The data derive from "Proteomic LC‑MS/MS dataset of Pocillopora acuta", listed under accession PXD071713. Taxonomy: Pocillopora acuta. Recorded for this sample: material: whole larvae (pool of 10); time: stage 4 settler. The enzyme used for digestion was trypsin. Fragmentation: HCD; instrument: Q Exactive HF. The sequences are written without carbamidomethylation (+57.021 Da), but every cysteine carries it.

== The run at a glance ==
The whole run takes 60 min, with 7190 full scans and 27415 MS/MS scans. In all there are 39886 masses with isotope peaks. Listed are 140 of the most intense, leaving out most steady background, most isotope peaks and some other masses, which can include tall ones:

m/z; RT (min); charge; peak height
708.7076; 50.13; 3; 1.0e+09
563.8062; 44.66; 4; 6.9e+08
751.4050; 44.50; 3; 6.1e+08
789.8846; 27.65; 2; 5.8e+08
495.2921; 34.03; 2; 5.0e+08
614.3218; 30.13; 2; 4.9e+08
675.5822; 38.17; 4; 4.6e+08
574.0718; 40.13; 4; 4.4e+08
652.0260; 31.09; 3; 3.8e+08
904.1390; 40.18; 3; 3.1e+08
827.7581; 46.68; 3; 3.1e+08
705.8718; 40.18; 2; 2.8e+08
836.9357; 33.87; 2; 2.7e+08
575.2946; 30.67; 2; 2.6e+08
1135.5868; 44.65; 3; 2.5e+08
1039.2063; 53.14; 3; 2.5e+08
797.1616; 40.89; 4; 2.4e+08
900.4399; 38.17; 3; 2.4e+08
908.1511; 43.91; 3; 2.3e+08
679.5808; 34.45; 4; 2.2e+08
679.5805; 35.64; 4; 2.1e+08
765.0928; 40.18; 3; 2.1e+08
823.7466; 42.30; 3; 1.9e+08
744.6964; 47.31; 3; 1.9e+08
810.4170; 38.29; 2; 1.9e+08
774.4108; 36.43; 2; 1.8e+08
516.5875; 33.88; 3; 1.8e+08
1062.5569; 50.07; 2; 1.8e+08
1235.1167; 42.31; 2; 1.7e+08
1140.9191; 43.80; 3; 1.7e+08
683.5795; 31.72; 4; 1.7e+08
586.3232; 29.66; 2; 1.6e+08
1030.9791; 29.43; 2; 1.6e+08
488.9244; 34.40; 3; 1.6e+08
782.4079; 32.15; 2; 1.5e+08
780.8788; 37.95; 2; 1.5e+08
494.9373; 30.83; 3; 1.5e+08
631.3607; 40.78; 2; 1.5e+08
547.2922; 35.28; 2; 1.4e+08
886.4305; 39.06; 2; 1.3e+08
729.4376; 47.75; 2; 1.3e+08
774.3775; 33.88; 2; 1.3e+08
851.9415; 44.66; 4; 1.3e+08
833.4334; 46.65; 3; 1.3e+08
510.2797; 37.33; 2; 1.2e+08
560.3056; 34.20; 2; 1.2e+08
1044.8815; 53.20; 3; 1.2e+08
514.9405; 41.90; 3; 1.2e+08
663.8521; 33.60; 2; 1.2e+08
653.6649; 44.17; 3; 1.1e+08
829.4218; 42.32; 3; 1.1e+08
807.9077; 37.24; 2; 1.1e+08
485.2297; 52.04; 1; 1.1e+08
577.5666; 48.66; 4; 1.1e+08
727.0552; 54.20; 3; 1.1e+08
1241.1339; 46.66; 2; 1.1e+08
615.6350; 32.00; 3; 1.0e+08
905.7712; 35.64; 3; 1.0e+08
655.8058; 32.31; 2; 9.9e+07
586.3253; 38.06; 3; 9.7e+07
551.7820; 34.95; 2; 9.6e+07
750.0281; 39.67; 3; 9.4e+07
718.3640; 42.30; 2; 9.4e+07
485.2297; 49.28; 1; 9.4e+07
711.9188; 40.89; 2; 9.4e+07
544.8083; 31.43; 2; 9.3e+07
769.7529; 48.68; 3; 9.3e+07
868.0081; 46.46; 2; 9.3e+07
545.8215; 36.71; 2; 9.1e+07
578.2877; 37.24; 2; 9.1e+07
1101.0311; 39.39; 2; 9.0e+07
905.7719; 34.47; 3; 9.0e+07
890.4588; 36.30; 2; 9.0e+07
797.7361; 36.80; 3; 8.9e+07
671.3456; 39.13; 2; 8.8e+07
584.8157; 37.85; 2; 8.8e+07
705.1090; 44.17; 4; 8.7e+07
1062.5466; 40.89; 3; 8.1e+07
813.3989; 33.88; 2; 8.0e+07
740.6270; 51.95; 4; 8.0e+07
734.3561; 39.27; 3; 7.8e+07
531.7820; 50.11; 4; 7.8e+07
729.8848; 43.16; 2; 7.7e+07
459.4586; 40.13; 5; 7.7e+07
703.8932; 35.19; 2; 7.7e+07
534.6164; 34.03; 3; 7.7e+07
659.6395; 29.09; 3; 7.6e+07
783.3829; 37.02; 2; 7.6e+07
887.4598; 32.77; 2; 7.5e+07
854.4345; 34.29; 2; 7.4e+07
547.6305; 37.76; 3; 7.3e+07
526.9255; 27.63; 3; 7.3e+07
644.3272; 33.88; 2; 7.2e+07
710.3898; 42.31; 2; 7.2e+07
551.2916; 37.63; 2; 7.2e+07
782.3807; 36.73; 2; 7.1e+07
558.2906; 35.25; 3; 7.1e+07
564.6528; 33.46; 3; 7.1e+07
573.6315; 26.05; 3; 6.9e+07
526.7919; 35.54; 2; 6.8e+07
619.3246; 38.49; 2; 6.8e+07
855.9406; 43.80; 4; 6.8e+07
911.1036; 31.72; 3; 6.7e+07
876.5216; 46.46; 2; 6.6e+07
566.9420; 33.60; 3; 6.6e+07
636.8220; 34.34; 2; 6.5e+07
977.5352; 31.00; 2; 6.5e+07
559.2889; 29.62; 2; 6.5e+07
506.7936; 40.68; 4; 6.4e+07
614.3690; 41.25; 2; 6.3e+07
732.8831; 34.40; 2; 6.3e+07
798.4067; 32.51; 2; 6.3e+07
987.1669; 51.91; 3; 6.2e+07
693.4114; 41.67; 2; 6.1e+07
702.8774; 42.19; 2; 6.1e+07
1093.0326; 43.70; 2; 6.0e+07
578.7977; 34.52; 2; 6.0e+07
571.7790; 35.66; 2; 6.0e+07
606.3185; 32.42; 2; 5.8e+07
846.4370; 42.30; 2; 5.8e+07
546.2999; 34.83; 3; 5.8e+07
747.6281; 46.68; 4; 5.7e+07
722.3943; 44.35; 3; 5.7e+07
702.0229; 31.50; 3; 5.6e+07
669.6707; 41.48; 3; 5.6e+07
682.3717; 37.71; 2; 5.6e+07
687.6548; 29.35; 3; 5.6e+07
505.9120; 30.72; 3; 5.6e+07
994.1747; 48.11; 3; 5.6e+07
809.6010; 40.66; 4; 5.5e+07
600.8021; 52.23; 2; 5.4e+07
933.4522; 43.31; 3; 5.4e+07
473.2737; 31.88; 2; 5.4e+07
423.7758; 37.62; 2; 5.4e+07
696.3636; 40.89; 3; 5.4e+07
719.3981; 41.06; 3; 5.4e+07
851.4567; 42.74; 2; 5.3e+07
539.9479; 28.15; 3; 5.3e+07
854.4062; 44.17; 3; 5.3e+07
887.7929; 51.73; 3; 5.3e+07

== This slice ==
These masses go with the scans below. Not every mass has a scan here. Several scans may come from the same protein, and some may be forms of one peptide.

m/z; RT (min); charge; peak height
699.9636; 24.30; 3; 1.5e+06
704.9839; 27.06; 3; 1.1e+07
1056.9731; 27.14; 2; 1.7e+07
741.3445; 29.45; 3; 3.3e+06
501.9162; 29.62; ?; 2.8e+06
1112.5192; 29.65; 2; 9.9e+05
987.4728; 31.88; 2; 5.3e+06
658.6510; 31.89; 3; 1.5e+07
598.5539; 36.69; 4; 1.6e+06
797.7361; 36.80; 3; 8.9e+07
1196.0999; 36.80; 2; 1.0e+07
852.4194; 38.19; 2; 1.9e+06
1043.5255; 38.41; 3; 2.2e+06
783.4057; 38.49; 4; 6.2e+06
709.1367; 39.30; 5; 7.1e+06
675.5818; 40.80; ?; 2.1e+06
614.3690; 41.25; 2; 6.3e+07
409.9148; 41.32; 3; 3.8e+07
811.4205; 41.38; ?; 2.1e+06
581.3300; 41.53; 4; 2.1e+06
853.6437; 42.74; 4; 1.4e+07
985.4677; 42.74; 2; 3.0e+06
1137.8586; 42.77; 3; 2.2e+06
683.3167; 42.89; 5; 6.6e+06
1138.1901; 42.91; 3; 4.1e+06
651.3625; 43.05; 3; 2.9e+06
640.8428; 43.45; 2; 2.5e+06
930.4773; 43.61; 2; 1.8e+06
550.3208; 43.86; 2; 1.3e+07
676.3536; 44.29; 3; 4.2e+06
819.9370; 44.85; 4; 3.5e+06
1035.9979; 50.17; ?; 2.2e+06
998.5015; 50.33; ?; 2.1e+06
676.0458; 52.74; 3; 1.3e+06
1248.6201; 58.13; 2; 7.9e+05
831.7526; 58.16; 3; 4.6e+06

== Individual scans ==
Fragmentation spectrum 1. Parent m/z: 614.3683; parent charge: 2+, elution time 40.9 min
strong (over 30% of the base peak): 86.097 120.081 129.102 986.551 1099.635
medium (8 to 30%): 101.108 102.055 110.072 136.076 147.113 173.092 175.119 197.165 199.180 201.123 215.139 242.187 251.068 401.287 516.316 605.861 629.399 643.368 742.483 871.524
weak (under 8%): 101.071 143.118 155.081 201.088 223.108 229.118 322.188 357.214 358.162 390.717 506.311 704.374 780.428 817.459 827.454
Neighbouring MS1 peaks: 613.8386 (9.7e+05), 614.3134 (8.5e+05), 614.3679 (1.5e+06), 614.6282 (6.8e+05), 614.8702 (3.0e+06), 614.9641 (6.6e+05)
Interpreted peaks:
| m/z | ion |
|---|---|
| 86.097 | L/I immonium |
| 986.551 | y_8 |
| 1099.635 | y_9 |
| 175.119 | y_1 |
| 401.287 | y_3 |
| 871.524 | y_7 |
| 742.483 | y_6 |
| 629.399 | y_5 |
| 102.055 | E immonium |
| 516.316 | y_4 |
| 101.108 | a_1 |
| 242.187 | b_2 |
| 605.861 | precursor-NH3 2+ |
| 201.123 | int(LD-CO) |
| 357.214 | b_3 |
| 229.118 | int(LD) |
| 827.454 | b_7 |
| 358.162 | int(LDE) |
ID: KLDELLDLIR
Match confidence: 99%
Source protein: a variant or close relative of Fibrinogen C-terminal domain-containing protein (pdam_00018067, A0A3M6USX8, Pocillopora damicornis)

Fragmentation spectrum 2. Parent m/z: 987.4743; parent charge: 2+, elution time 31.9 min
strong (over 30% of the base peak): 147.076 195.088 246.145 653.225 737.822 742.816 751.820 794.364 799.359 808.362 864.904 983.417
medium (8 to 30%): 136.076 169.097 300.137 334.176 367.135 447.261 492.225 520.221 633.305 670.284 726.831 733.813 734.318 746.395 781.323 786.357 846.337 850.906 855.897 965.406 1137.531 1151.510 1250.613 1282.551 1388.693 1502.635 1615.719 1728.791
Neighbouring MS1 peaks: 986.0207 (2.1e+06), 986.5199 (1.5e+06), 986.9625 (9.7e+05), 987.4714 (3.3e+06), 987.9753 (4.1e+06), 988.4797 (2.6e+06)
Interpreted peaks:
| m/z | ion |
|---|---|
| 751.820 | b_15 2+ |
| 808.362 | b_16 2+ |
| 147.076 | y_1 |
| 246.145 | y_2 |
| 742.816 | b_15-H2O 2+ |
| 983.417 | b_10 |
| 653.225 | b_7 |
| 864.904 | b_17 2+ |
| 799.359 | b_16-H2O 2+ |
| 195.088 | b_2 |
| 633.305 | int(PAMGYI) |
| 965.406 | b_10-H2O |
| 520.221 | int(PAMGY) |
| 169.097 | int(PA) |
| 367.135 | b_4 |
| 1615.719 | b_16 |
| 1502.635 | b_15 |
| 136.076 | Y immonium |
| 1151.510 | b_12 |
| 670.284 | b_14 2+ |
| 781.323 | b_8 |
| 1282.551 | b_13 |
| 334.176 | int(GYI) |
| 855.897 | b_17-H2O 2+ |
| 300.137 | int(PAM) |
| 447.261 | int(GYIL) |
| 1728.791 | b_17 |
ID: HGGDNGDKTTPAMGYILVQ
Match confidence: 99%
Source protein: Fibrinogen C-terminal domain-containing protein (pdam_00018067, A0A3M6USX8, Pocillopora damicornis)

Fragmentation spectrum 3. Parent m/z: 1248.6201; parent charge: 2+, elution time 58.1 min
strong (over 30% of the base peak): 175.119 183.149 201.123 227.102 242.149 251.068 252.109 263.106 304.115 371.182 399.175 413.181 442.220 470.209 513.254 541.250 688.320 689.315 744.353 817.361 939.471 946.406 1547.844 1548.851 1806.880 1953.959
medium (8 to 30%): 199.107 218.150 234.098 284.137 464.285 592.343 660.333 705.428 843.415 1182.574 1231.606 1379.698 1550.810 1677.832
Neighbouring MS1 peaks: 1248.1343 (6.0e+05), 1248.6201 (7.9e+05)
Interpreted peaks:
| m/z | ion |
|---|---|
| 1548.851 | y_14 M+1 |
| 541.250 | b_6 |
| 252.109 | b_3 |
| 946.406 | b_9 |
| 470.209 | b_5 |
| 688.320 | b_7 |
| 817.361 | b_8 |
| 399.175 | b_4 |
| 1547.844 | y_14 |
| 513.254 | a_6 |
| 442.220 | a_5 |
| 371.182 | a_4 |
| 242.149 | int(IQ) |
| 201.123 | y_2-NH3 |
| 227.102 | int(EP) |
| 592.343 | y_5 |
| 234.098 | b_3-H2O |
| 464.285 | y_4 |
| 705.428 | y_6 |
| 199.107 | int(EP-CO) |
| 218.150 | y_2 |
ID: GGHFAAFEEPELFAADVIQFVAK selected as M+3
Match confidence: 99%
Source protein: Epoxide hydrolase (pdam_00018359, A0A3M6ULA1, Pocillopora damicornis)

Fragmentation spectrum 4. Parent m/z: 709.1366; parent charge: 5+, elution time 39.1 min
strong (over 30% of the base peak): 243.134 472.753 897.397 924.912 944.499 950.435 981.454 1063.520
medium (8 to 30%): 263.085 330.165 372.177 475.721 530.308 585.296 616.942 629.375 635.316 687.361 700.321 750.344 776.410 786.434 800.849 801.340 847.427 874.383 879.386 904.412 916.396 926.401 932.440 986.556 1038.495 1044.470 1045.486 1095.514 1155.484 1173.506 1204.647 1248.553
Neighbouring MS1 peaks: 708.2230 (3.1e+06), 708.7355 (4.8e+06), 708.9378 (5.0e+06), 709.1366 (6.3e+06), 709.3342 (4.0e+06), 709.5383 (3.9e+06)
Interpreted peaks:
| m/z | ion |
|---|---|
| 924.912 | y_17 2+ |
| 1063.520 | b_9 |
| 950.435 | b_8 |
| 981.454 | y_18 2+ |
| 874.383 | y_16 2+ |
| 1173.506 | y_11-H2O |
| 330.165 | b_5-H2O 2+ |
| 585.296 | y_5 |
| 1248.553 | y_12 |
| 800.849 | y_15 2+ |
| 916.396 | y_17-NH3 2+ |
| 879.386 | b_7 |
| 475.721 | b_8 2+ |
| 904.412 | y_8 |
| 700.321 | y_6 |
| 616.942 | y_17 3+ |
| 932.440 | b_8-H2O |
| 1095.514 | y_20 2+ |
ID: KHFTYDSALWTDLITFNTHGGETGFDAHETK selected as M+2
Match confidence: 90%
Source protein: Fibrinogen C-terminal domain-containing protein (pdam_00018067, A0A3M6USX8, Pocillopora damicornis)

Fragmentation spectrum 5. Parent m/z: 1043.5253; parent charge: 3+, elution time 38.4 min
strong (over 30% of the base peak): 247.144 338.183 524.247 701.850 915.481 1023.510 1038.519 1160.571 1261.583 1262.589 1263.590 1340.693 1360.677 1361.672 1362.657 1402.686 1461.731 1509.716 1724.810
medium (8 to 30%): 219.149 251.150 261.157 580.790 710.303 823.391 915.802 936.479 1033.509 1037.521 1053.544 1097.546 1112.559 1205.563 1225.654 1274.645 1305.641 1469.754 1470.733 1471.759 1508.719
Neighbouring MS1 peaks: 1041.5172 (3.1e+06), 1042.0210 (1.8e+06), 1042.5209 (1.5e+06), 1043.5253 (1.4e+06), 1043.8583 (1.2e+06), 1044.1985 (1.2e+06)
Interpreted peaks:
| m/z | ion |
|---|---|
| 1023.510 | y_9 |
| 1160.571 | y_10 |
| 1340.693 | b_12 |
| 524.247 | y_4 |
| 1361.672 | y_12 M+1 |
| 1360.677 | y_12 |
| 1461.731 | y_13 |
| 338.183 | y_2 |
| 710.303 | y_6 |
| 1053.544 | b_19 2+ |
| 936.479 | y_8 |
| 823.391 | y_7 |
| 1225.654 | b_11 |
| 1037.521 | precursor-H2O 3+ |
| 580.790 | y_10 2+ |
ID: VGNDPVRFQVIDQQATSLHSLIADGEYR
Match confidence: 90%
Source protein: Fibrinogen C-terminal domain-containing protein (pdam_00018067, A0A3M6USX8, Pocillopora damicornis)

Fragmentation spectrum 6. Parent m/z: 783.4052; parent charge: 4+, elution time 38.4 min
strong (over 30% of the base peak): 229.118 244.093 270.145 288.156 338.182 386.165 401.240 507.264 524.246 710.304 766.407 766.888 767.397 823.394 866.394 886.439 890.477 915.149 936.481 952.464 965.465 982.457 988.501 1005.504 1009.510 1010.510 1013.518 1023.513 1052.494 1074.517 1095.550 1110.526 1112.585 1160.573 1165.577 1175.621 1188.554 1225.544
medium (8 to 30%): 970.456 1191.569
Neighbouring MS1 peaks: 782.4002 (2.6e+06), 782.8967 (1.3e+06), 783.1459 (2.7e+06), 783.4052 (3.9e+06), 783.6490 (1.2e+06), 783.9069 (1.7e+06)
Interpreted peaks:
| m/z | ion |
|---|---|
| 1023.513 | y_9 |
| 1160.573 | y_10 |
| 524.246 | y_4 |
| 952.464 | y_17 2+ |
| 710.304 | y_6 |
| 1112.585 | b_10 |
| 229.118 | int(ID) |
| 1013.518 | b_9 |
| 915.149 | y_24 3+ |
| 886.439 | y_16-NH3 2+ |
| 823.394 | y_7 |
| 1010.510 | y_27 3+ |
| 338.182 | y_2 |
| 386.165 | b_4 |
| 936.481 | y_8 |
| 1095.550 | b_10-NH3 |
| 507.264 | b_9 2+ |
| 244.093 | int(DQ) |
| 766.888 | y_14 2+ |
| 1005.504 | y_9-H2O |
ID: VGNDPVRFQVIDQQATSLHSLIADGEYR selected as M+2
Match confidence: 90%
Source protein: Fibrinogen C-terminal domain-containing protein (pdam_00018067, A0A3M6USX8, Pocillopora damicornis)

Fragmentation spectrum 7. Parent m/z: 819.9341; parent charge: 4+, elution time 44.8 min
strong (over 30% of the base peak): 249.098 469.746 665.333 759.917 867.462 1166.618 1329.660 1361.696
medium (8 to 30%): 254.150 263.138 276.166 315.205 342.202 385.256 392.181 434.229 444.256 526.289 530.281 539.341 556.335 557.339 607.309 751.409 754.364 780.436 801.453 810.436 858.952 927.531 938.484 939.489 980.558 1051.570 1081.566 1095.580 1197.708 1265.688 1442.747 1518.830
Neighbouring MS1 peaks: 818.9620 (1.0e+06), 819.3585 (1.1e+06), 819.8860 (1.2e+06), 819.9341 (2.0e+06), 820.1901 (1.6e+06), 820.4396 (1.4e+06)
Interpreted peaks:
| m/z | ion |
|---|---|
| 867.462 | y_7 |
| 469.746 | y_8 2+ |
| 939.489 | y_8 M+1 |
| 1265.688 | y_11 |
| 938.484 | y_8 |
| 276.166 | y_2 |
| 1051.570 | y_9 |
| 526.289 | y_9 2+ |
| 434.229 | y_7 2+ |
| 392.181 | int(YDL) |
ID: GVVGQADLMKCLATKHQSSLTIATVYDLTR
Match confidence: 60%
Runners-up: another sequence or form [40%]
Source protein: Uncharacterized protein (PMEA_00029146, A0AAU9W1E8, Pocillopora meandrina), if the peptide is right

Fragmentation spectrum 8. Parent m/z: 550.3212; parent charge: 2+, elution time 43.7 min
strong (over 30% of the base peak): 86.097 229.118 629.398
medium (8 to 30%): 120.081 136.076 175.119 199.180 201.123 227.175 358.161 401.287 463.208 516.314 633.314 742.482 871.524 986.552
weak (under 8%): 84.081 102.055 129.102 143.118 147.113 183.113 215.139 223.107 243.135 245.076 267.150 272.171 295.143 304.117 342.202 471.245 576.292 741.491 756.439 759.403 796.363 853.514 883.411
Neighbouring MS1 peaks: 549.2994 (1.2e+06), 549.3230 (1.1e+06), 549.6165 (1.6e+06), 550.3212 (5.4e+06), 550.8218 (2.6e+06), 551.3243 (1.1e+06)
Against scan 1, the neutral mass is about 128.09 Da lighter. Shared peaks include that scan's y_1, y_3, y_4, y_5, y_6, y_7 and y_8. Shifted by that mass: that scan's b_3 to 229.118 (b_2 here).
Interpreted peaks:
| m/z | ion |
|---|---|
| 86.097 | L/I immonium |
| 629.398 | y_5 |
| 229.118 | b_2 |
| 871.524 | y_7 |
| 986.552 | y_8 |
| 201.123 | a_2 |
| 516.314 | y_4 |
| 742.482 | y_6 |
| 358.161 | b_3 |
| 175.119 | y_1 |
| 401.287 | y_3 |
| 227.175 | int(LL) |
| 199.180 | int(LL-CO) |
| 245.076 | int(DE) |
| 215.139 | int(EL-CO) |
| 102.055 | E immonium |
| 853.514 | y_7-H2O |
| 471.245 | b_4 |
| 342.202 | int(LLD) |
| 243.135 | int(EL) |
ID: LDELLDLIR
Match confidence: 99%
Source protein: a variant or close relative of Fibrinogen C-terminal domain-containing protein (pdam_00018067, A0A3M6USX8, Pocillopora damicornis)

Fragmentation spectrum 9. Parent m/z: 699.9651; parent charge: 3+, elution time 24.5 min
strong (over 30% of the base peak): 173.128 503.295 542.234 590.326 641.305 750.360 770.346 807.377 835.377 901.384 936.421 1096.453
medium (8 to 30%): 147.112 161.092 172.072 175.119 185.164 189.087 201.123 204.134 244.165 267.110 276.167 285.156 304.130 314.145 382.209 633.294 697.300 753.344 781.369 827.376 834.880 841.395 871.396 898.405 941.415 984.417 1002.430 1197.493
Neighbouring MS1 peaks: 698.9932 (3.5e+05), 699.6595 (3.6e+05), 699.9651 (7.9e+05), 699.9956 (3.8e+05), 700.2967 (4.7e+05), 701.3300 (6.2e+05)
Interpreted peaks:
| m/z | ion |
|---|---|
| 807.377 | y_8 |
| 770.346 | b_6 |
| 590.326 | y_6 |
| 936.421 | y_9 |
| 641.305 | b_5 |
| 173.128 | int(VT-CO) |
| 503.295 | y_5 |
| 901.384 | b_7 |
| 1096.453 | y_10 |
| 750.360 | y_7 |
| 542.234 | b_4 |
| 175.119 | y_1 |
| 201.123 | int(VT) |
| 984.417 | b_8-H2O |
| 1197.493 | y_11 |
| 1002.430 | b_8 |
| 267.110 | b_2 |
| 276.167 | y_2 |
ID: HEFQVEMTCEGCSGAVTR
Match confidence: 99%
Source protein: Copper transport protein ATOX1 (pdam_00001740, A0A3M6UPD6, Pocillopora damicornis)

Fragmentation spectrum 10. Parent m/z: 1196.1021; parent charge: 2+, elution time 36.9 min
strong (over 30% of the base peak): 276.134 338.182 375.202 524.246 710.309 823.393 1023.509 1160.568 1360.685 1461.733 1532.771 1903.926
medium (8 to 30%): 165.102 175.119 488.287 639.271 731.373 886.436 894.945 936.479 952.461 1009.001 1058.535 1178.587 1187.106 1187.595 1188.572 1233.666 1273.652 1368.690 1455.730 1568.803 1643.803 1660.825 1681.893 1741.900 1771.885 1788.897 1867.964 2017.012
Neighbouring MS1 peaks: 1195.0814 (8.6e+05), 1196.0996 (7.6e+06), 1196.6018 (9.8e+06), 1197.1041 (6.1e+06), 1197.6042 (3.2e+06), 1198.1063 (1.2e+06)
Compared with scan 5, this peptide measures about 737.36 Da lighter. Recurring here: that scan's y_4, y_6, y_7, y_8, y_9, y_10, y_12 and y_13. Moved by the same mass: that scan's b_11 to 488.287 (b_4 here).
Interpreted peaks:
| m/z | ion |
|---|---|
| 524.246 | y_4 |
| 276.134 | b_2 |
| 1160.568 | y_10 |
| 375.202 | b_3 |
| 710.309 | y_6 |
| 1532.771 | y_14 |
| 1023.509 | y_9 |
| 1461.733 | y_13 |
| 1360.685 | y_12 |
| 1903.926 | y_17 |
| 338.182 | y_2 |
| 823.393 | y_7 |
| 1660.825 | y_15 |
| 1187.595 | precursor-NH3 2+ |
| 1273.652 | y_11 |
| 886.436 | y_16-NH3 2+ |
| 936.479 | y_8 |
| 639.271 | y_5 |
| 1368.690 | b_12 |
| 1788.897 | y_16 |
| 1867.964 | b_17 |
| 1681.893 | b_15 |
| 1058.535 | y_19 2+ |
| 2017.012 | y_18 |
| 952.461 | y_17 2+ |
| 1009.001 | y_18 2+ |
| 894.945 | y_16 2+ |
| 1568.803 | b_14 |
| 175.119 | y_1 |
| 731.373 | b_6 |
| 1455.730 | b_13 |
| 1643.803 | y_15-NH3 |
| 488.287 | b_4 |
ID: FQVIDQQATSLHSLIADGEYR
Match confidence: 99%
Source protein: Fibrinogen C-terminal domain-containing protein (pdam_00018067, A0A3M6USX8, Pocillopora damicornis)

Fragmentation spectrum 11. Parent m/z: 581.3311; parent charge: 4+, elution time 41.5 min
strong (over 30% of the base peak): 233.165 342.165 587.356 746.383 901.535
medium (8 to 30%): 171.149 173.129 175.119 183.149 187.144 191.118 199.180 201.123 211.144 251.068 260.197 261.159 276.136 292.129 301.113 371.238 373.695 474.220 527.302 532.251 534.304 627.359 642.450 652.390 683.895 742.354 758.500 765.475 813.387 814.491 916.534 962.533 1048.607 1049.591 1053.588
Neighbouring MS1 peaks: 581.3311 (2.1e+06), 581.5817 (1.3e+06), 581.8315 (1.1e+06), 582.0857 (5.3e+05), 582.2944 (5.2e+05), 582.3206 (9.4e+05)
Interpreted peaks:
| m/z | ion |
|---|---|
| 746.383 | b_6 |
| 683.895 | y_12 2+ |
| 532.251 | int(RYPD) |
| 187.144 | a_2 |
| 260.197 | y_2 |
| 527.302 | y_9 2+ |
| 916.534 | y_8 |
| 534.304 | b_4 |
| 627.359 | y_11 2+ |
| 371.238 | b_3 |
| 1053.588 | y_9 |
| 373.695 | b_6 2+ |
ID: TIRYPDPLISLHDTVVIEIK
Match confidence: 90%
Source protein: RNA-binding S4 domain-containing protein (PMEA_00009128, A0AAU9WPY0, Pocillopora meandrina)

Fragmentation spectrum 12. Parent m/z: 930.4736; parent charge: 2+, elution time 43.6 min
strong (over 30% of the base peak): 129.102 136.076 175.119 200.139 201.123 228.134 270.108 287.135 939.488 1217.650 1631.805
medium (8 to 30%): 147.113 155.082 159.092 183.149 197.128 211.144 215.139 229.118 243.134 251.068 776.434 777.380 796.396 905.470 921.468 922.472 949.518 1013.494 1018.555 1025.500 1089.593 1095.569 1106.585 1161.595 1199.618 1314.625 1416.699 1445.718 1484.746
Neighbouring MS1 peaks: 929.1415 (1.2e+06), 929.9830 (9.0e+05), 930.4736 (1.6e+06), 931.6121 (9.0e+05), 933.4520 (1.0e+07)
Interpreted peaks:
| m/z | ion |
|---|---|
| 175.119 | y_1 |
| 1217.650 | y_11 |
| 200.139 | a_2 |
| 228.134 | b_2 |
| 1089.593 | y_10 |
| 905.470 | y_8 |
| 1018.555 | y_9 |
| 776.434 | y_7 |
| 921.468 | precursor-NH3 2+ |
ID: NIAEDVQALESLSQVSR selected as M+1
Match confidence: 70%
Runners-up: N[Deamidated]IAEDVQALESLSQVSR [15%]
Source protein: ABC transporter domain-containing protein (pdam_00009276, A0A3M6TU43, Pocillopora damicornis)

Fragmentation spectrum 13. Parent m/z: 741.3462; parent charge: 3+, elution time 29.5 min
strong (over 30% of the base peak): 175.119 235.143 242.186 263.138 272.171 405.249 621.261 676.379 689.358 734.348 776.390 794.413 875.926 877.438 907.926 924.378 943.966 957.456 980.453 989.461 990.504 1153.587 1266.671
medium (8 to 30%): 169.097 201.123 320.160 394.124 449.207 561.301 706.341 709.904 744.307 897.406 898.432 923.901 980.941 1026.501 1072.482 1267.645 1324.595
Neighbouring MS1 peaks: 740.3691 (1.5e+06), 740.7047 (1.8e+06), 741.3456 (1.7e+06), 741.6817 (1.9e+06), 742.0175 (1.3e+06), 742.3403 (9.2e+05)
Interpreted peaks:
| m/z | ion |
|---|---|
| 943.966 | y_18 2+ |
| 1153.587 | y_11 |
| 877.438 | y_9 |
| 776.390 | y_8 |
| 689.358 | y_7 |
| 794.413 | y_15 2+ |
| 1266.671 | y_12 |
| 621.261 | int(PSDPSH) |
| 175.119 | y_1 |
| 561.301 | y_5 |
ID: DGYPSDPSHIYLTSGASEGIR
Match confidence: 99%
Source protein: alanine transaminase (PMEA_00028437, A0AAU9W246, Pocillopora meandrina)

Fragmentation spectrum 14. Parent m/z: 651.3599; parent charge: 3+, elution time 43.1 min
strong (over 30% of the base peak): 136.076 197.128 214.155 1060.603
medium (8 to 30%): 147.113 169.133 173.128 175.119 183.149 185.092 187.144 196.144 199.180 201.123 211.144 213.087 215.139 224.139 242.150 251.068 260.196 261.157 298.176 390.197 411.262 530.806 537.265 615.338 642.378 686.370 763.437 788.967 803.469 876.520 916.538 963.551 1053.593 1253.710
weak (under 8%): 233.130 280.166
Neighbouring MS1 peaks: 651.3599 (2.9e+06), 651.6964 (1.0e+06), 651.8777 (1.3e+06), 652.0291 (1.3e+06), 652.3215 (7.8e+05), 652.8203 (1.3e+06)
Relative to scan 11, this peptide measures about 370.24 Da lighter. Shared peaks include scan 11's y_2, y_8 and y_9.
Interpreted peaks:
| m/z | ion |
|---|---|
| 136.076 | Y immonium |
| 788.967 | y_14 2+ |
| 147.113 | y_1 |
| 260.196 | y_2 |
| 1053.593 | y_9 |
| 1253.710 | y_11 |
| 916.538 | y_8 |
| 411.262 | int(PLIS) |
| 233.130 | a_2 |
ID: YPDPLISLHDTVVIEIK
Match confidence: 90%
Source protein: RNA-binding S4 domain-containing protein (PMEA_00009128, A0AAU9WPY0, Pocillopora meandrina)

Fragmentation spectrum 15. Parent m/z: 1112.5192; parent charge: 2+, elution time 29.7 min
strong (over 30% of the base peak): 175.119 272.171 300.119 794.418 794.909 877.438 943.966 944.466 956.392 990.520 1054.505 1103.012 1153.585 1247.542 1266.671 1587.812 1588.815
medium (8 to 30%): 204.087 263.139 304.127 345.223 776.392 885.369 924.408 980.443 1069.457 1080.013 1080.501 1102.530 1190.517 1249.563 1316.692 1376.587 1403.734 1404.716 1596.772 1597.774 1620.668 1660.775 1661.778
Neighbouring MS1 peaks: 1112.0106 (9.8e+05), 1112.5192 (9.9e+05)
Interpreted peaks:
| m/z | ion |
|---|---|
| 1153.585 | y_11 |
| 944.466 | y_18 2+ M+1 |
| 943.966 | y_18 2+ |
| 1588.815 | y_15 M+1 |
| 1587.812 | y_15 |
| 175.119 | y_1 |
| 877.438 | y_9 |
| 794.418 | y_15 2+ |
| 1266.671 | y_12 |
| 990.520 | y_10 |
| 1103.012 | precursor-NH3 2+ |
| 300.119 | int(PSD) |
| 776.392 | y_8 |
| 1403.734 | y_13 |
| 345.223 | y_3 |
| 1069.457 | b_10 |
ID: DGYPSDPSHIYLTSGASEGIR selected as M+2
Match confidence: 99%
Source protein: alanine transaminase (PMEA_00028437, A0AAU9W246, Pocillopora meandrina)

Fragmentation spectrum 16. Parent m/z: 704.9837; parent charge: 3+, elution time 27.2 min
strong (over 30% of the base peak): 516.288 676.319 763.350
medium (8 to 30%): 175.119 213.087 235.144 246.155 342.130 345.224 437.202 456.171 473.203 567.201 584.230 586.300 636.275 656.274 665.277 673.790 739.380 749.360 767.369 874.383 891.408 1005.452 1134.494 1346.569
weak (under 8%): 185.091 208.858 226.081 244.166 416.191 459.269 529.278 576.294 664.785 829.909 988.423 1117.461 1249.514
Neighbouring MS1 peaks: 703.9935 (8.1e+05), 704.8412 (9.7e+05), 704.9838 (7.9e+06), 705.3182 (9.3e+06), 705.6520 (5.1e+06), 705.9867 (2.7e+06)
Interpreted peaks:
| m/z | ion |
|---|---|
| 763.350 | y_7 |
| 676.319 | y_6 |
| 516.288 | y_5 |
| 749.360 | b_8-H2O |
| 665.277 | y_12-NH3 2+ |
| 891.408 | y_8 |
| 213.087 | int(PD) |
| 673.790 | y_12 2+ |
| 246.155 | y_2 |
| 456.171 | int(PDEN) |
| 175.119 | y_1 |
| 342.130 | int(PDE) |
| 584.230 | int(PDENQ) |
| 874.383 | y_8-NH3 |
| 1005.452 | y_9 |
| 767.369 | b_8 |
| 739.380 | a_8 |
| 437.202 | y_8-H2O 2+ |
| 1346.569 | y_12 |
| 586.300 | b_7-H2O |
| 1134.494 | y_10 |
| 345.224 | y_3 |
| 664.785 | y_12-H2O 2+ |
| 1249.514 | y_11 |
| 529.278 | b_6-H2O |
| 459.269 | y_4 |
| 988.423 | y_9-NH3 |
| 185.091 | int(PD-CO) |
| 1117.461 | y_10-NH3 |
ID: IGFGTAGYPDENQSCGNVAR
Match confidence: 99%
Source protein: Fibrinogen C-terminal domain-containing protein (pdam_00018067, A0A3M6USX8, Pocillopora damicornis)

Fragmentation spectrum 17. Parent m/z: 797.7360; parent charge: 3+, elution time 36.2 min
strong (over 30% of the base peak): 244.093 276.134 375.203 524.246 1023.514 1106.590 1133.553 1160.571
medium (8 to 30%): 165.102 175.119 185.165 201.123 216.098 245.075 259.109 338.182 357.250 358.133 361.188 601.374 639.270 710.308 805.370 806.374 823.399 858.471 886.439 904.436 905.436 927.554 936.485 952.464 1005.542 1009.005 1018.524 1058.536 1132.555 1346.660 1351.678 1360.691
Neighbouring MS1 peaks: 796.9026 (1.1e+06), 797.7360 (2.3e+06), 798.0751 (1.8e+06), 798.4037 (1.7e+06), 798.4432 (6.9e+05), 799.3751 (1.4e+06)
The same neutral mass as scan 10, in a different charge state. Recurring here: that scan's y_7, y_8, y_9, y_10, y_12, y_17 2+, y_18 2+ and y_19 2+.
Interpreted peaks:
| m/z | ion |
|---|---|
| 276.134 | b_2 |
| 524.246 | y_4 |
| 1023.514 | y_9 |
| 1160.571 | y_10 |
| 375.203 | b_3 |
| 244.093 | int(DQ) |
| 710.308 | y_6 |
| 952.464 | y_17 2+ |
| 1009.005 | y_18 2+ |
| 823.399 | y_7 |
| 1058.536 | y_19 2+ |
| 639.270 | y_5 |
| 886.439 | y_16-NH3 2+ |
| 338.182 | y_2 |
| 806.374 | y_7-NH3 |
| 259.109 | b_2-NH3 |
| 175.119 | y_1 |
| 936.485 | y_8 |
| 1018.524 | b_19-H2O 2+ |
| 1351.678 | b_12-NH3 |
| 216.098 | int(DQ-CO) |
| 201.123 | int(SL) |
| 1360.691 | y_12 |
ID: FQVIDQQATSLHSLIADGEYR
Match confidence: 99%
Source protein: Fibrinogen C-terminal domain-containing protein (pdam_00018067, A0A3M6USX8, Pocillopora damicornis)

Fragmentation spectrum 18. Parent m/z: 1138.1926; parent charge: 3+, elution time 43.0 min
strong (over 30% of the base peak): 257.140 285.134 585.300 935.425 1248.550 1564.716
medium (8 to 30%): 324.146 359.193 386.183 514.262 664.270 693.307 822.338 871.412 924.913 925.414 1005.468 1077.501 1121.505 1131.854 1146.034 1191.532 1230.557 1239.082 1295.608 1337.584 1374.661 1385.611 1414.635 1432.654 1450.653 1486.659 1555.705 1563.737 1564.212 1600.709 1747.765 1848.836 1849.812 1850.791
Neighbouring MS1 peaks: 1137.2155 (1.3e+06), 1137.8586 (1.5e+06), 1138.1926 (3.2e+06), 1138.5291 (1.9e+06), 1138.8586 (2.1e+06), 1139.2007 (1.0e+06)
Interpreted peaks:
| m/z | ion |
|---|---|
| 285.134 | b_2 |
| 257.140 | a_2 |
| 1564.716 | y_28 2+ M+1 |
| 1248.550 | y_12 |
| 935.425 | b_8 |
| 585.300 | y_5 |
| 1848.836 | y_17 |
| 1564.212 | y_28 2+ |
| 1385.611 | y_13 |
| 664.270 | b_5 |
| 1121.505 | b_9 |
| 1450.653 | b_12 |
| 1337.584 | b_11 |
| 1600.709 | y_15 |
| 822.338 | b_7 |
| 1005.468 | y_9 |
| 514.262 | y_4 |
| 1486.659 | y_14 |
| 1131.854 | precursor-H2O 3+ |
| 1563.737 | b_13 |
| 1555.705 | y_28-NH3 2+ |
| 1239.082 | y_22 2+ |
| 1747.765 | y_16 |
| 1230.557 | y_12-H2O |
| 386.183 | b_3 |
| 925.414 | y_17 2+ M+1 |
| 1191.532 | y_11 |
| 1432.654 | b_12-H2O |
| 1295.608 | y_23 2+ |
| 1146.034 | y_21 2+ |
| 1374.661 | y_25 2+ |
| 924.913 | y_17 2+ |
| 359.193 | y_3-H2O |
| 693.307 | y_13 2+ |
ID: HFTYDSALWTDLITFNTHGGETGFDAHETK selected as M+1
Match confidence: 99%
Source protein: Fibrinogen C-terminal domain-containing protein (pdam_00018067, A0A3M6USX8, Pocillopora damicornis)

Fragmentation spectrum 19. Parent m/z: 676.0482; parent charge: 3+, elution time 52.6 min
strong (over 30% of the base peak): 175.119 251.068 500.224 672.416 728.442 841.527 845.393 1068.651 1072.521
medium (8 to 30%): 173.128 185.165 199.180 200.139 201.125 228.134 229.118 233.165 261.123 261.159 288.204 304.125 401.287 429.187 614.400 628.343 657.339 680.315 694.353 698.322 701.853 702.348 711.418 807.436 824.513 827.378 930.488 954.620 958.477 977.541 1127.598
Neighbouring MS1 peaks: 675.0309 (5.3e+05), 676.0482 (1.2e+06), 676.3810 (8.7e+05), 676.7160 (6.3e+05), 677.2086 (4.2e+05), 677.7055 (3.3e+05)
Interpreted peaks:
| m/z | ion |
|---|---|
| 841.527 | y_7 |
| 728.442 | y_6 |
| 845.393 | b_8 |
| 500.224 | b_5 |
| 1072.521 | b_10 |
| 175.119 | y_1 |
| 1068.651 | y_9 |
| 228.134 | int(LN) |
| 954.620 | y_8 |
| 429.187 | b_4 |
| 233.165 | int(FL-CO) |
| 958.477 | b_9 |
| 614.400 | y_5 |
| 401.287 | y_3 |
| 827.378 | b_8-H2O |
| 680.315 | b_7-H2O |
| 288.204 | y_2 |
| 200.139 | int(LN-CO) |
| 261.159 | int(FL) |
| 711.418 | y_6-NH3 |
| 698.322 | b_7 |
| 930.488 | a_9 |
ID: GYHAAPTFLNILNNVILR
Match confidence: 99%
Source protein: ABC transporter domain-containing protein (pdam_00009276, A0A3M6TU43, Pocillopora damicornis)

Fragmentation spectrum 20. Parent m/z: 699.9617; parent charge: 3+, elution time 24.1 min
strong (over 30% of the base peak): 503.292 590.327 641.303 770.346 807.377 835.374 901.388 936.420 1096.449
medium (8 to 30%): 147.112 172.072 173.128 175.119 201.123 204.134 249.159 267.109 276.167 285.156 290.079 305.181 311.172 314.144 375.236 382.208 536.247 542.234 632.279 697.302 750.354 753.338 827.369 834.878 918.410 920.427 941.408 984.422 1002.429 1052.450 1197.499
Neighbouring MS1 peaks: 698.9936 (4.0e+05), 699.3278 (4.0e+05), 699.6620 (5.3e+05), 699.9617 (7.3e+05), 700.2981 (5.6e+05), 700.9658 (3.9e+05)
The same precursor as scan 9 and at about the same time. Recurring here: scan 9's y_2, y_5, y_6, y_7, y_8, y_9, y_10 and y_11.
Interpreted peaks:
| m/z | ion |
|---|---|
| 807.377 | y_8 |
| 770.346 | b_6 |
| 936.420 | y_9 |
| 590.327 | y_6 |
| 641.303 | b_5 |
| 1096.449 | y_10 |
| 503.292 | y_5 |
| 901.388 | b_7 |
| 750.354 | y_7 |
| 542.234 | b_4 |
| 173.128 | int(VT-CO) |
| 1197.499 | y_11 |
| 984.422 | b_8-H2O |
| 267.109 | b_2 |
| 276.167 | y_2 |
| 175.119 | y_1 |
| 375.236 | y_3 |
| 201.123 | int(VT) |
| 918.410 | y_9-H2O |
| 1002.429 | b_8 |
| 290.079 | int(CE) |
ID: HEFQVEMTCEGCSGAVTR
Match confidence: 99%
Source protein: Copper transport protein ATOX1 (pdam_00001740, A0A3M6UPD6, Pocillopora damicornis)
Looks chimeric with: AANGLYIEGHQNGSFCATGK, charge 3, m/z 698.99; its peaks: y_1 147.112, y_2 204.134, y_3 305.181, b_4 314.144, y_5 536.247, y_8 827.369, y_9 941.408

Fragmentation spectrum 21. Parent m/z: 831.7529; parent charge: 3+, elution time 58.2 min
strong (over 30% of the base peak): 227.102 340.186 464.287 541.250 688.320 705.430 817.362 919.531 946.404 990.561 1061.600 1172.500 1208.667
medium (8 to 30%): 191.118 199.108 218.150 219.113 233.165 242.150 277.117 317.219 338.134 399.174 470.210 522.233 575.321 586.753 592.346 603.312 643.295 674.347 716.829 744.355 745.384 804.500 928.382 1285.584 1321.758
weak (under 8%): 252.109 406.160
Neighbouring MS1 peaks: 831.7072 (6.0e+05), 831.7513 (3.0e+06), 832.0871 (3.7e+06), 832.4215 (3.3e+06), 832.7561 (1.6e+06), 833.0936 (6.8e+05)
Interpreted peaks:
| m/z | ion |
|---|---|
| 946.404 | b_9 |
| 990.561 | y_9 |
| 1061.600 | y_10 |
| 227.102 | int(EP) |
| 919.531 | y_8 |
| 1172.500 | b_11 |
| 1208.667 | y_11 |
| 705.430 | y_6 |
| 817.362 | b_8 |
| 541.250 | b_6 |
| 688.320 | b_7 |
| 340.186 | int(PEL) |
| 464.287 | y_4 |
| 1285.584 | b_12 |
| 592.346 | y_5 |
| 218.150 | y_2 |
| 804.500 | y_7 |
| 470.210 | b_5 |
| 199.108 | int(EP-CO) |
| 586.753 | b_11 2+ |
| 643.295 | b_12 2+ |
| 219.113 | int(FA) |
| 317.219 | y_3 |
| 575.321 | y_5-NH3 |
| 191.118 | int(FA-CO) |
| 1321.758 | y_12 |
| 242.150 | int(IQ) |
| 277.117 | int(FE) |
| 399.174 | b_4 |
| 716.829 | b_13 2+ |
| 522.233 | b_10 2+ |
| 252.109 | b_3 |
| 406.160 | int(FEE) |
ID: GGHFAAFEEPELFAADVIQFVAK
Match confidence: 99%
Source protein: Epoxide hydrolase (pdam_00018359, A0A3M6ULA1, Pocillopora damicornis)

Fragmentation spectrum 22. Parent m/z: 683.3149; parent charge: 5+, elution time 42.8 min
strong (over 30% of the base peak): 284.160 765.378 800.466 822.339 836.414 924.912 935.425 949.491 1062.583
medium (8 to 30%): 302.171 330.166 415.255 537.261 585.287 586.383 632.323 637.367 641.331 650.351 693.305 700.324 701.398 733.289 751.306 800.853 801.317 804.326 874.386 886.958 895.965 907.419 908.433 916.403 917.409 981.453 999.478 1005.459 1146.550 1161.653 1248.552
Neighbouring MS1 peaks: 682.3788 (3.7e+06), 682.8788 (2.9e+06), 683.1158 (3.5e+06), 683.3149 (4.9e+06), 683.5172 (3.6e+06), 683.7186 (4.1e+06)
Interpreted peaks:
| m/z | ion |
|---|---|
| 924.912 | y_17 2+ |
| 935.425 | b_8 |
| 822.339 | b_7 |
| 981.453 | y_18 2+ |
| 874.386 | y_16 2+ |
| 804.326 | b_7-H2O |
| 1248.552 | y_12 |
| 330.166 | int(TDL) |
| 733.289 | b_6-H2O |
| 800.853 | y_15 2+ |
| 917.409 | b_8-H2O |
| 1005.459 | y_9 |
| 916.403 | y_17-NH3 2+ |
| 751.306 | b_6 |
| 693.305 | y_13 2+ |
| 700.324 | y_6 |
ID: HFTYDSALWTDLITFNTHGGETGFDAHETK selected as M+1
Match confidence: 90%
Source protein: Fibrinogen C-terminal domain-containing protein (pdam_00018067, A0A3M6USX8, Pocillopora damicornis)

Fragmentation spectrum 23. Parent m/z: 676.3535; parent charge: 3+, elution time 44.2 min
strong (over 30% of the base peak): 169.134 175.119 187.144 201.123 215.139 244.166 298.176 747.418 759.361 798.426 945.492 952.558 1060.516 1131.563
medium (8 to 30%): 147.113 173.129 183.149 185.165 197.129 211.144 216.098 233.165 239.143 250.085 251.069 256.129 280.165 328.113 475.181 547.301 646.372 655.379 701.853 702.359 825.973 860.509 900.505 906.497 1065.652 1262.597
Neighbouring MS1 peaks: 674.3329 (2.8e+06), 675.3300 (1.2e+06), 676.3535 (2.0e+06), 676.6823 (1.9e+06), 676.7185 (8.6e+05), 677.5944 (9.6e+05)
Interpreted peaks:
| m/z | ion |
|---|---|
| 759.361 | y_13 2+ |
| 798.426 | y_6 |
| 945.492 | y_7 |
| 175.119 | y_1 |
| 298.176 | int(PVT) |
| 1131.563 | y_9 |
| 1060.516 | y_8 |
| 211.144 | b_2 |
| 280.165 | int(PVT-H2O) |
| 183.149 | a_2 |
| 256.129 | int(PSA) |
| 1262.597 | y_10 |
ID: IPVTVPSAMADFPHELFR
Match confidence: 90%
Source protein: Epoxide hydrolase (pdam_00018359, A0A3M6ULA1, Pocillopora damicornis)

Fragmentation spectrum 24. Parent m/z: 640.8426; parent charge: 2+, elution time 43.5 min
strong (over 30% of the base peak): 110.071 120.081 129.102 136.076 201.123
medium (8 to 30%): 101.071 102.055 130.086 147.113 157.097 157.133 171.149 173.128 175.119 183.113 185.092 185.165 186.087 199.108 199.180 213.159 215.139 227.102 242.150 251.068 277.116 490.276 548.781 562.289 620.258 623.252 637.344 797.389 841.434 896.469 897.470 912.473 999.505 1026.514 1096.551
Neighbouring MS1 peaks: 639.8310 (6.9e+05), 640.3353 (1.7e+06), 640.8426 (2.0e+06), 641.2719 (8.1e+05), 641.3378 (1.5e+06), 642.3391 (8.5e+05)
Interpreted peaks:
| m/z | ion |
|---|---|
| 120.081 | F immonium |
| 841.434 | y_7 |
| 175.119 | y_1 |
| 999.505 | y_9 |
| 912.473 | y_8 |
| 548.781 | y_10 2+ |
| 157.133 | a_2 |
| 637.344 | y_5 |
| 490.276 | y_4 |
| 1096.551 | y_10 |
ID: ALPSAGFFPFAR
Match confidence: 99%
Source protein: ABC transporter domain-containing protein (pdam_00009276, A0A3M6TU43, Pocillopora damicornis)

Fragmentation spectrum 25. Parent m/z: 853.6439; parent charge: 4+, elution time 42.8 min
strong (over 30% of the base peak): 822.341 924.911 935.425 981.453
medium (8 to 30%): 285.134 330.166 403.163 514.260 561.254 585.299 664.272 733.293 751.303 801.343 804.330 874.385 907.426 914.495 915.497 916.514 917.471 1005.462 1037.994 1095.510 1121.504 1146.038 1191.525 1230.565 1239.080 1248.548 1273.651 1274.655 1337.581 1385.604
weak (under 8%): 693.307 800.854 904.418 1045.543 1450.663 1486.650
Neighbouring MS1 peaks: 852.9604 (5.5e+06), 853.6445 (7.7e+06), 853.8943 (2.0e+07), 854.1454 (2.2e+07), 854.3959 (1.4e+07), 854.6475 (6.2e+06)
Interpreted peaks:
| m/z | ion |
|---|---|
| 935.425 | b_8 |
| 822.341 | b_7 |
| 924.911 | y_17 2+ |
| 981.453 | y_18 2+ |
| 1248.548 | y_12 |
| 1146.038 | y_21 2+ |
| 1095.510 | y_20 2+ |
| 804.330 | b_7-H2O |
| 585.299 | y_5 |
| 1337.581 | b_11 |
| 874.385 | y_16 2+ |
| 907.426 | a_8 |
| 1385.604 | y_13 |
| 1037.994 | y_19 2+ |
| 285.134 | b_2 |
| 1121.504 | b_9 |
| 403.163 | int(WTD) |
| 561.254 | b_9 2+ |
| 751.303 | b_6 |
| 733.293 | b_6-H2O |
| 1005.462 | y_9 |
| 1239.080 | y_22 2+ |
| 664.272 | b_5 |
| 1230.565 | y_22-NH3 2+ |
| 514.260 | y_4 |
| 330.166 | int(TDL) |
| 1191.525 | y_11 |
| 693.307 | y_13 2+ |
| 1486.650 | y_14 |
| 800.854 | y_15 2+ |
| 1450.663 | b_12 |
| 904.418 | y_8 |
ID: HFTYDSALWTDLITFNTHGGETGFDAHETK
Match confidence: 99%
Source protein: Fibrinogen C-terminal domain-containing protein (pdam_00018067, A0A3M6USX8, Pocillopora damicornis)

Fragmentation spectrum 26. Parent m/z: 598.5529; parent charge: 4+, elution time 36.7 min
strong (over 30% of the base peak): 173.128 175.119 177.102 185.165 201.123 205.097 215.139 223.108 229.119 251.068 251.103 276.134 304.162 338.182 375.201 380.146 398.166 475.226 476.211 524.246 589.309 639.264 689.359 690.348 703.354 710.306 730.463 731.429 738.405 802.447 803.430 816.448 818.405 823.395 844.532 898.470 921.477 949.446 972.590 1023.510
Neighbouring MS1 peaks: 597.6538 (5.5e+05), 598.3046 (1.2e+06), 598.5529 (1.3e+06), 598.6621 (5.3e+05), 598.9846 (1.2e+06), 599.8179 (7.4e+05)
The same neutral mass as scan 17, at another charge and at about the same time. Shared peaks include scan 17's b_2, b_3, y_1, y_2, y_4, y_6, y_7 and y_9.
Interpreted peaks:
| m/z | ion |
|---|---|
| 276.134 | b_2 |
| 710.306 | y_6 |
| 524.246 | y_4 |
| 175.119 | y_1 |
| 375.201 | b_3 |
| 1023.510 | y_9 |
| 338.182 | y_2 |
| 823.395 | y_7 |
ID: FQVIDQQATSLHSLIADGEYR
Match confidence: 90%
Source protein: Fibrinogen C-terminal domain-containing protein (pdam_00018067, A0A3M6USX8, Pocillopora damicornis)
Looks chimeric with: KVFAQDEMIDIIGVSK, charge 3, m/z 598.32; its peaks: b_6 689.359, y_7 731.429, b_7 818.405, b_8 949.446

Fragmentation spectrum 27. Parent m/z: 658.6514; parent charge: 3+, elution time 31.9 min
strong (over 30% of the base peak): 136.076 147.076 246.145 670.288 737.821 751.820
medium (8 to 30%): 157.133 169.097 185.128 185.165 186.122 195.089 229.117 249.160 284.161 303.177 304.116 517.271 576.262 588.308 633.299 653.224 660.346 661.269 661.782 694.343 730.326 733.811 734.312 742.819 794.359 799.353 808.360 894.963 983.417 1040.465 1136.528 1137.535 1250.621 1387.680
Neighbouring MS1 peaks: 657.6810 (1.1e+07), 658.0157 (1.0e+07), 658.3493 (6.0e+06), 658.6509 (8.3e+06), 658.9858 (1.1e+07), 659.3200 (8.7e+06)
Same neutral mass as scan 2, in a different charge state and at about the same time. Shared peaks include scan 2's b_2, b_7, b_10, b_14 2+, b_15 2+, b_16 2+, y_1 and y_2.
Interpreted peaks:
| m/z | ion |
|---|---|
| 147.076 | y_1 |
| 751.820 | b_15 2+ |
| 136.076 | Y immonium |
| 670.288 | b_14 2+ |
| 246.145 | y_2 |
| 808.360 | b_16 2+ |
| 742.819 | b_15-H2O 2+ |
| 169.097 | int(PA) |
| 653.224 | b_7 |
| 799.353 | b_16-H2O 2+ |
| 576.262 | b_12 2+ |
| 983.417 | b_10 |
| 229.117 | y_2-NH3 |
| 195.089 | b_2 |
ID: HGGDNGDKTTPAMGYILVQ
Match confidence: 99%
Source protein: Fibrinogen C-terminal domain-containing protein (pdam_00018067, A0A3M6USX8, Pocillopora damicornis)
Looks chimeric with: LASTLVHLGEYQAAVDGAR, charge 3, m/z 657.68; its peaks: b_2 185.128, y_3 303.177, y_5 517.271, y_6 588.308, y_11 1136.528

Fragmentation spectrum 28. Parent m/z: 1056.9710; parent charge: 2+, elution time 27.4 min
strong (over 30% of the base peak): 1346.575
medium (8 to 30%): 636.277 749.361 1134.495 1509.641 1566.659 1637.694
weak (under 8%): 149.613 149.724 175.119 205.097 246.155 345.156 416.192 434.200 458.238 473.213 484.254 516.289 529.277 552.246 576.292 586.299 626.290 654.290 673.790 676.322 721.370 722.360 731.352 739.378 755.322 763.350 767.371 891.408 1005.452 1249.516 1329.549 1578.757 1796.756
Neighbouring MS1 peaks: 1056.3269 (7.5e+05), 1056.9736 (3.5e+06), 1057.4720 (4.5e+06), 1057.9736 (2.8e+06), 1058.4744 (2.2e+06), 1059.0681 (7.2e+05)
The same neutral mass as scan 16, in a different charge state and at about the same time. Shared peaks include scan 16's y_6, y_7, y_8, y_9, y_10, y_11, y_12 and y_12 2+.
Interpreted peaks:
| m/z | ion |
|---|---|
| 1346.575 | y_12 |
| 1566.659 | y_14 |
| 1134.495 | y_10 |
| 1637.694 | y_15 |
| 749.361 | b_8-H2O |
| 1509.641 | y_13 |
| 763.350 | y_7 |
| 1005.452 | y_9 |
| 1329.549 | y_12-NH3 |
| 673.790 | y_12 2+ |
| 529.277 | b_6-H2O |
| 891.408 | y_8 |
| 739.378 | a_8 |
| 1249.516 | y_11 |
| 586.299 | b_7-H2O |
| 246.155 | y_2 |
| 516.289 | y_5 |
| 175.119 | y_1 |
| 676.322 | y_6 |
| 458.238 | b_5-H2O |
| 767.371 | b_8 |
| 755.322 | y_13 2+ |
| 205.097 | int(GF) |
ID: IGFGTAGYPDENQSCGNVAR
Match confidence: 99%
Source protein: Fibrinogen C-terminal domain-containing protein (pdam_00018067, A0A3M6USX8, Pocillopora damicornis)

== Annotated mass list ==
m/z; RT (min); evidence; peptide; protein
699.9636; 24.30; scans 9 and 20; HEFQVEMTCEGCSGAVTR; Copper transport protein ATOX1 (A0A3M6UPD6)
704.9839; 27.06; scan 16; IGFGTAGYPDENQSCGNVAR; Fibrinogen C-terminal domain-containing protein (A0A3M6USX8)
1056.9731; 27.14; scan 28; IGFGTAGYPDENQSCGNVAR; Fibrinogen C-terminal domain-containing protein (A0A3M6USX8)
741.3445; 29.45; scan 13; DGYPSDPSHIYLTSGASEGIR; alanine transaminase (A0AAU9W246)
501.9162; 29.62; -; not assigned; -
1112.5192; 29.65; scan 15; DGYPSDPSHIYLTSGASEGIR selected as M+2; alanine transaminase (A0AAU9W246)
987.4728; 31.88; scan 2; HGGDNGDKTTPAMGYILVQ; Fibrinogen C-terminal domain-containing protein (A0A3M6USX8)
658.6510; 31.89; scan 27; HGGDNGDKTTPAMGYILVQ; Fibrinogen C-terminal domain-containing protein (A0A3M6USX8)
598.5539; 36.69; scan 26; FQVIDQQATSLHSLIADGEYR; Fibrinogen C-terminal domain-containing protein (A0A3M6USX8)
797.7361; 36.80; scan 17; FQVIDQQATSLHSLIADGEYR; Fibrinogen C-terminal domain-containing protein (A0A3M6USX8)
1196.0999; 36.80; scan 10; FQVIDQQATSLHSLIADGEYR; Fibrinogen C-terminal domain-containing protein (A0A3M6USX8)
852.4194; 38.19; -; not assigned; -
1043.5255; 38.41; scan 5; VGNDPVRFQVIDQQATSLHSLIADGEYR; Fibrinogen C-terminal domain-containing protein (A0A3M6USX8)
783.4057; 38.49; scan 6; VGNDPVRFQVIDQQATSLHSLIADGEYR selected as M+2; Fibrinogen C-terminal domain-containing protein (A0A3M6USX8)
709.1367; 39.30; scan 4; KHFTYDSALWTDLITFNTHGGETGFDAHETK selected as M+2; Fibrinogen C-terminal domain-containing protein (A0A3M6USX8)
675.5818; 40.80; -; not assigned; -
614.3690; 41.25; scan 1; KLDELLDLIR; a variant or close relative of Fibrinogen C-terminal domain-containing protein (A0A3M6USX8)
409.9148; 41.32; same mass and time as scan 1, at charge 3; KLDELLDLIR; a variant or close relative of Fibrinogen C-terminal domain-containing protein (A0A3M6USX8)
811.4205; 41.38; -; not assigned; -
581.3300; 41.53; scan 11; TIRYPDPLISLHDTVVIEIK; RNA-binding S4 domain-containing protein (A0AAU9WPY0)
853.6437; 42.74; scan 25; HFTYDSALWTDLITFNTHGGETGFDAHETK; Fibrinogen C-terminal domain-containing protein (A0A3M6USX8)
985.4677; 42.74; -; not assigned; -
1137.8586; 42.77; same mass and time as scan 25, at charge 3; HFTYDSALWTDLITFNTHGGETGFDAHETK; Fibrinogen C-terminal domain-containing protein (A0A3M6USX8)
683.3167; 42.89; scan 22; HFTYDSALWTDLITFNTHGGETGFDAHETK selected as M+1; Fibrinogen C-terminal domain-containing protein (A0A3M6USX8)
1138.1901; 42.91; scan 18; HFTYDSALWTDLITFNTHGGETGFDAHETK selected as M+1; Fibrinogen C-terminal domain-containing protein (A0A3M6USX8)
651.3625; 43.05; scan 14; YPDPLISLHDTVVIEIK; RNA-binding S4 domain-containing protein (A0AAU9WPY0)
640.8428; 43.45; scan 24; ALPSAGFFPFAR; ABC transporter domain-containing protein (A0A3M6TU43)
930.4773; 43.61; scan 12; NIAEDVQALESLSQVSR selected as M+1 (uncertain); ABC transporter domain-containing protein (A0A3M6TU43)
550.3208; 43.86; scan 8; LDELLDLIR; a variant or close relative of Fibrinogen C-terminal domain-containing protein (A0A3M6USX8)
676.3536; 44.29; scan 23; IPVTVPSAMADFPHELFR; Epoxide hydrolase (A0A3M6ULA1)
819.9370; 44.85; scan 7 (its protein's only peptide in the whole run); GVVGQADLMKCLATKHQSSLTIATVYDLTR (uncertain); Uncharacterized protein (A0AAU9W1E8), if the peptide is right (rests on one peptide)
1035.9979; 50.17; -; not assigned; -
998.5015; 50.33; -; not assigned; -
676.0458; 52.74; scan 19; GYHAAPTFLNILNNVILR; ABC transporter domain-containing protein (A0A3M6TU43)
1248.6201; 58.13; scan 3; GGHFAAFEEPELFAADVIQFVAK selected as M+3; Epoxide hydrolase (A0A3M6ULA1)
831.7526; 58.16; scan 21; GGHFAAFEEPELFAADVIQFVAK; Epoxide hydrolase (A0A3M6ULA1)

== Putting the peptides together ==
- Scans 1, 2, 4, 5, 6, 8, 10, 16, 17, 18, 22, 25, 26, 27 and 28: 8 peptides of Fibrinogen C-terminal domain-containing protein (pdam_00018067, A0A3M6USX8, Pocillopora damicornis) or of its close relatives.
- Scans 3, 21 and 23: 2 peptides of Epoxide hydrolase (pdam_00018359, A0A3M6ULA1, Pocillopora damicornis). These scans cover residues 288-305 and 327-349 of its 367 residues.
- Scans 11 and 14: 2 peptides of RNA-binding S4 domain-containing protein (PMEA_00009128, A0AAU9WPY0, Pocillopora meandrina). These scans cover residues 146-165 of its 265 residues.
- Scans 12, 19 and 24: 3 peptides of ABC transporter domain-containing protein (pdam_00009276, A0A3M6TU43, Pocillopora damicornis). These scans cover residues 62-73, 338-354 and 1782-1799 of its 2442 residues.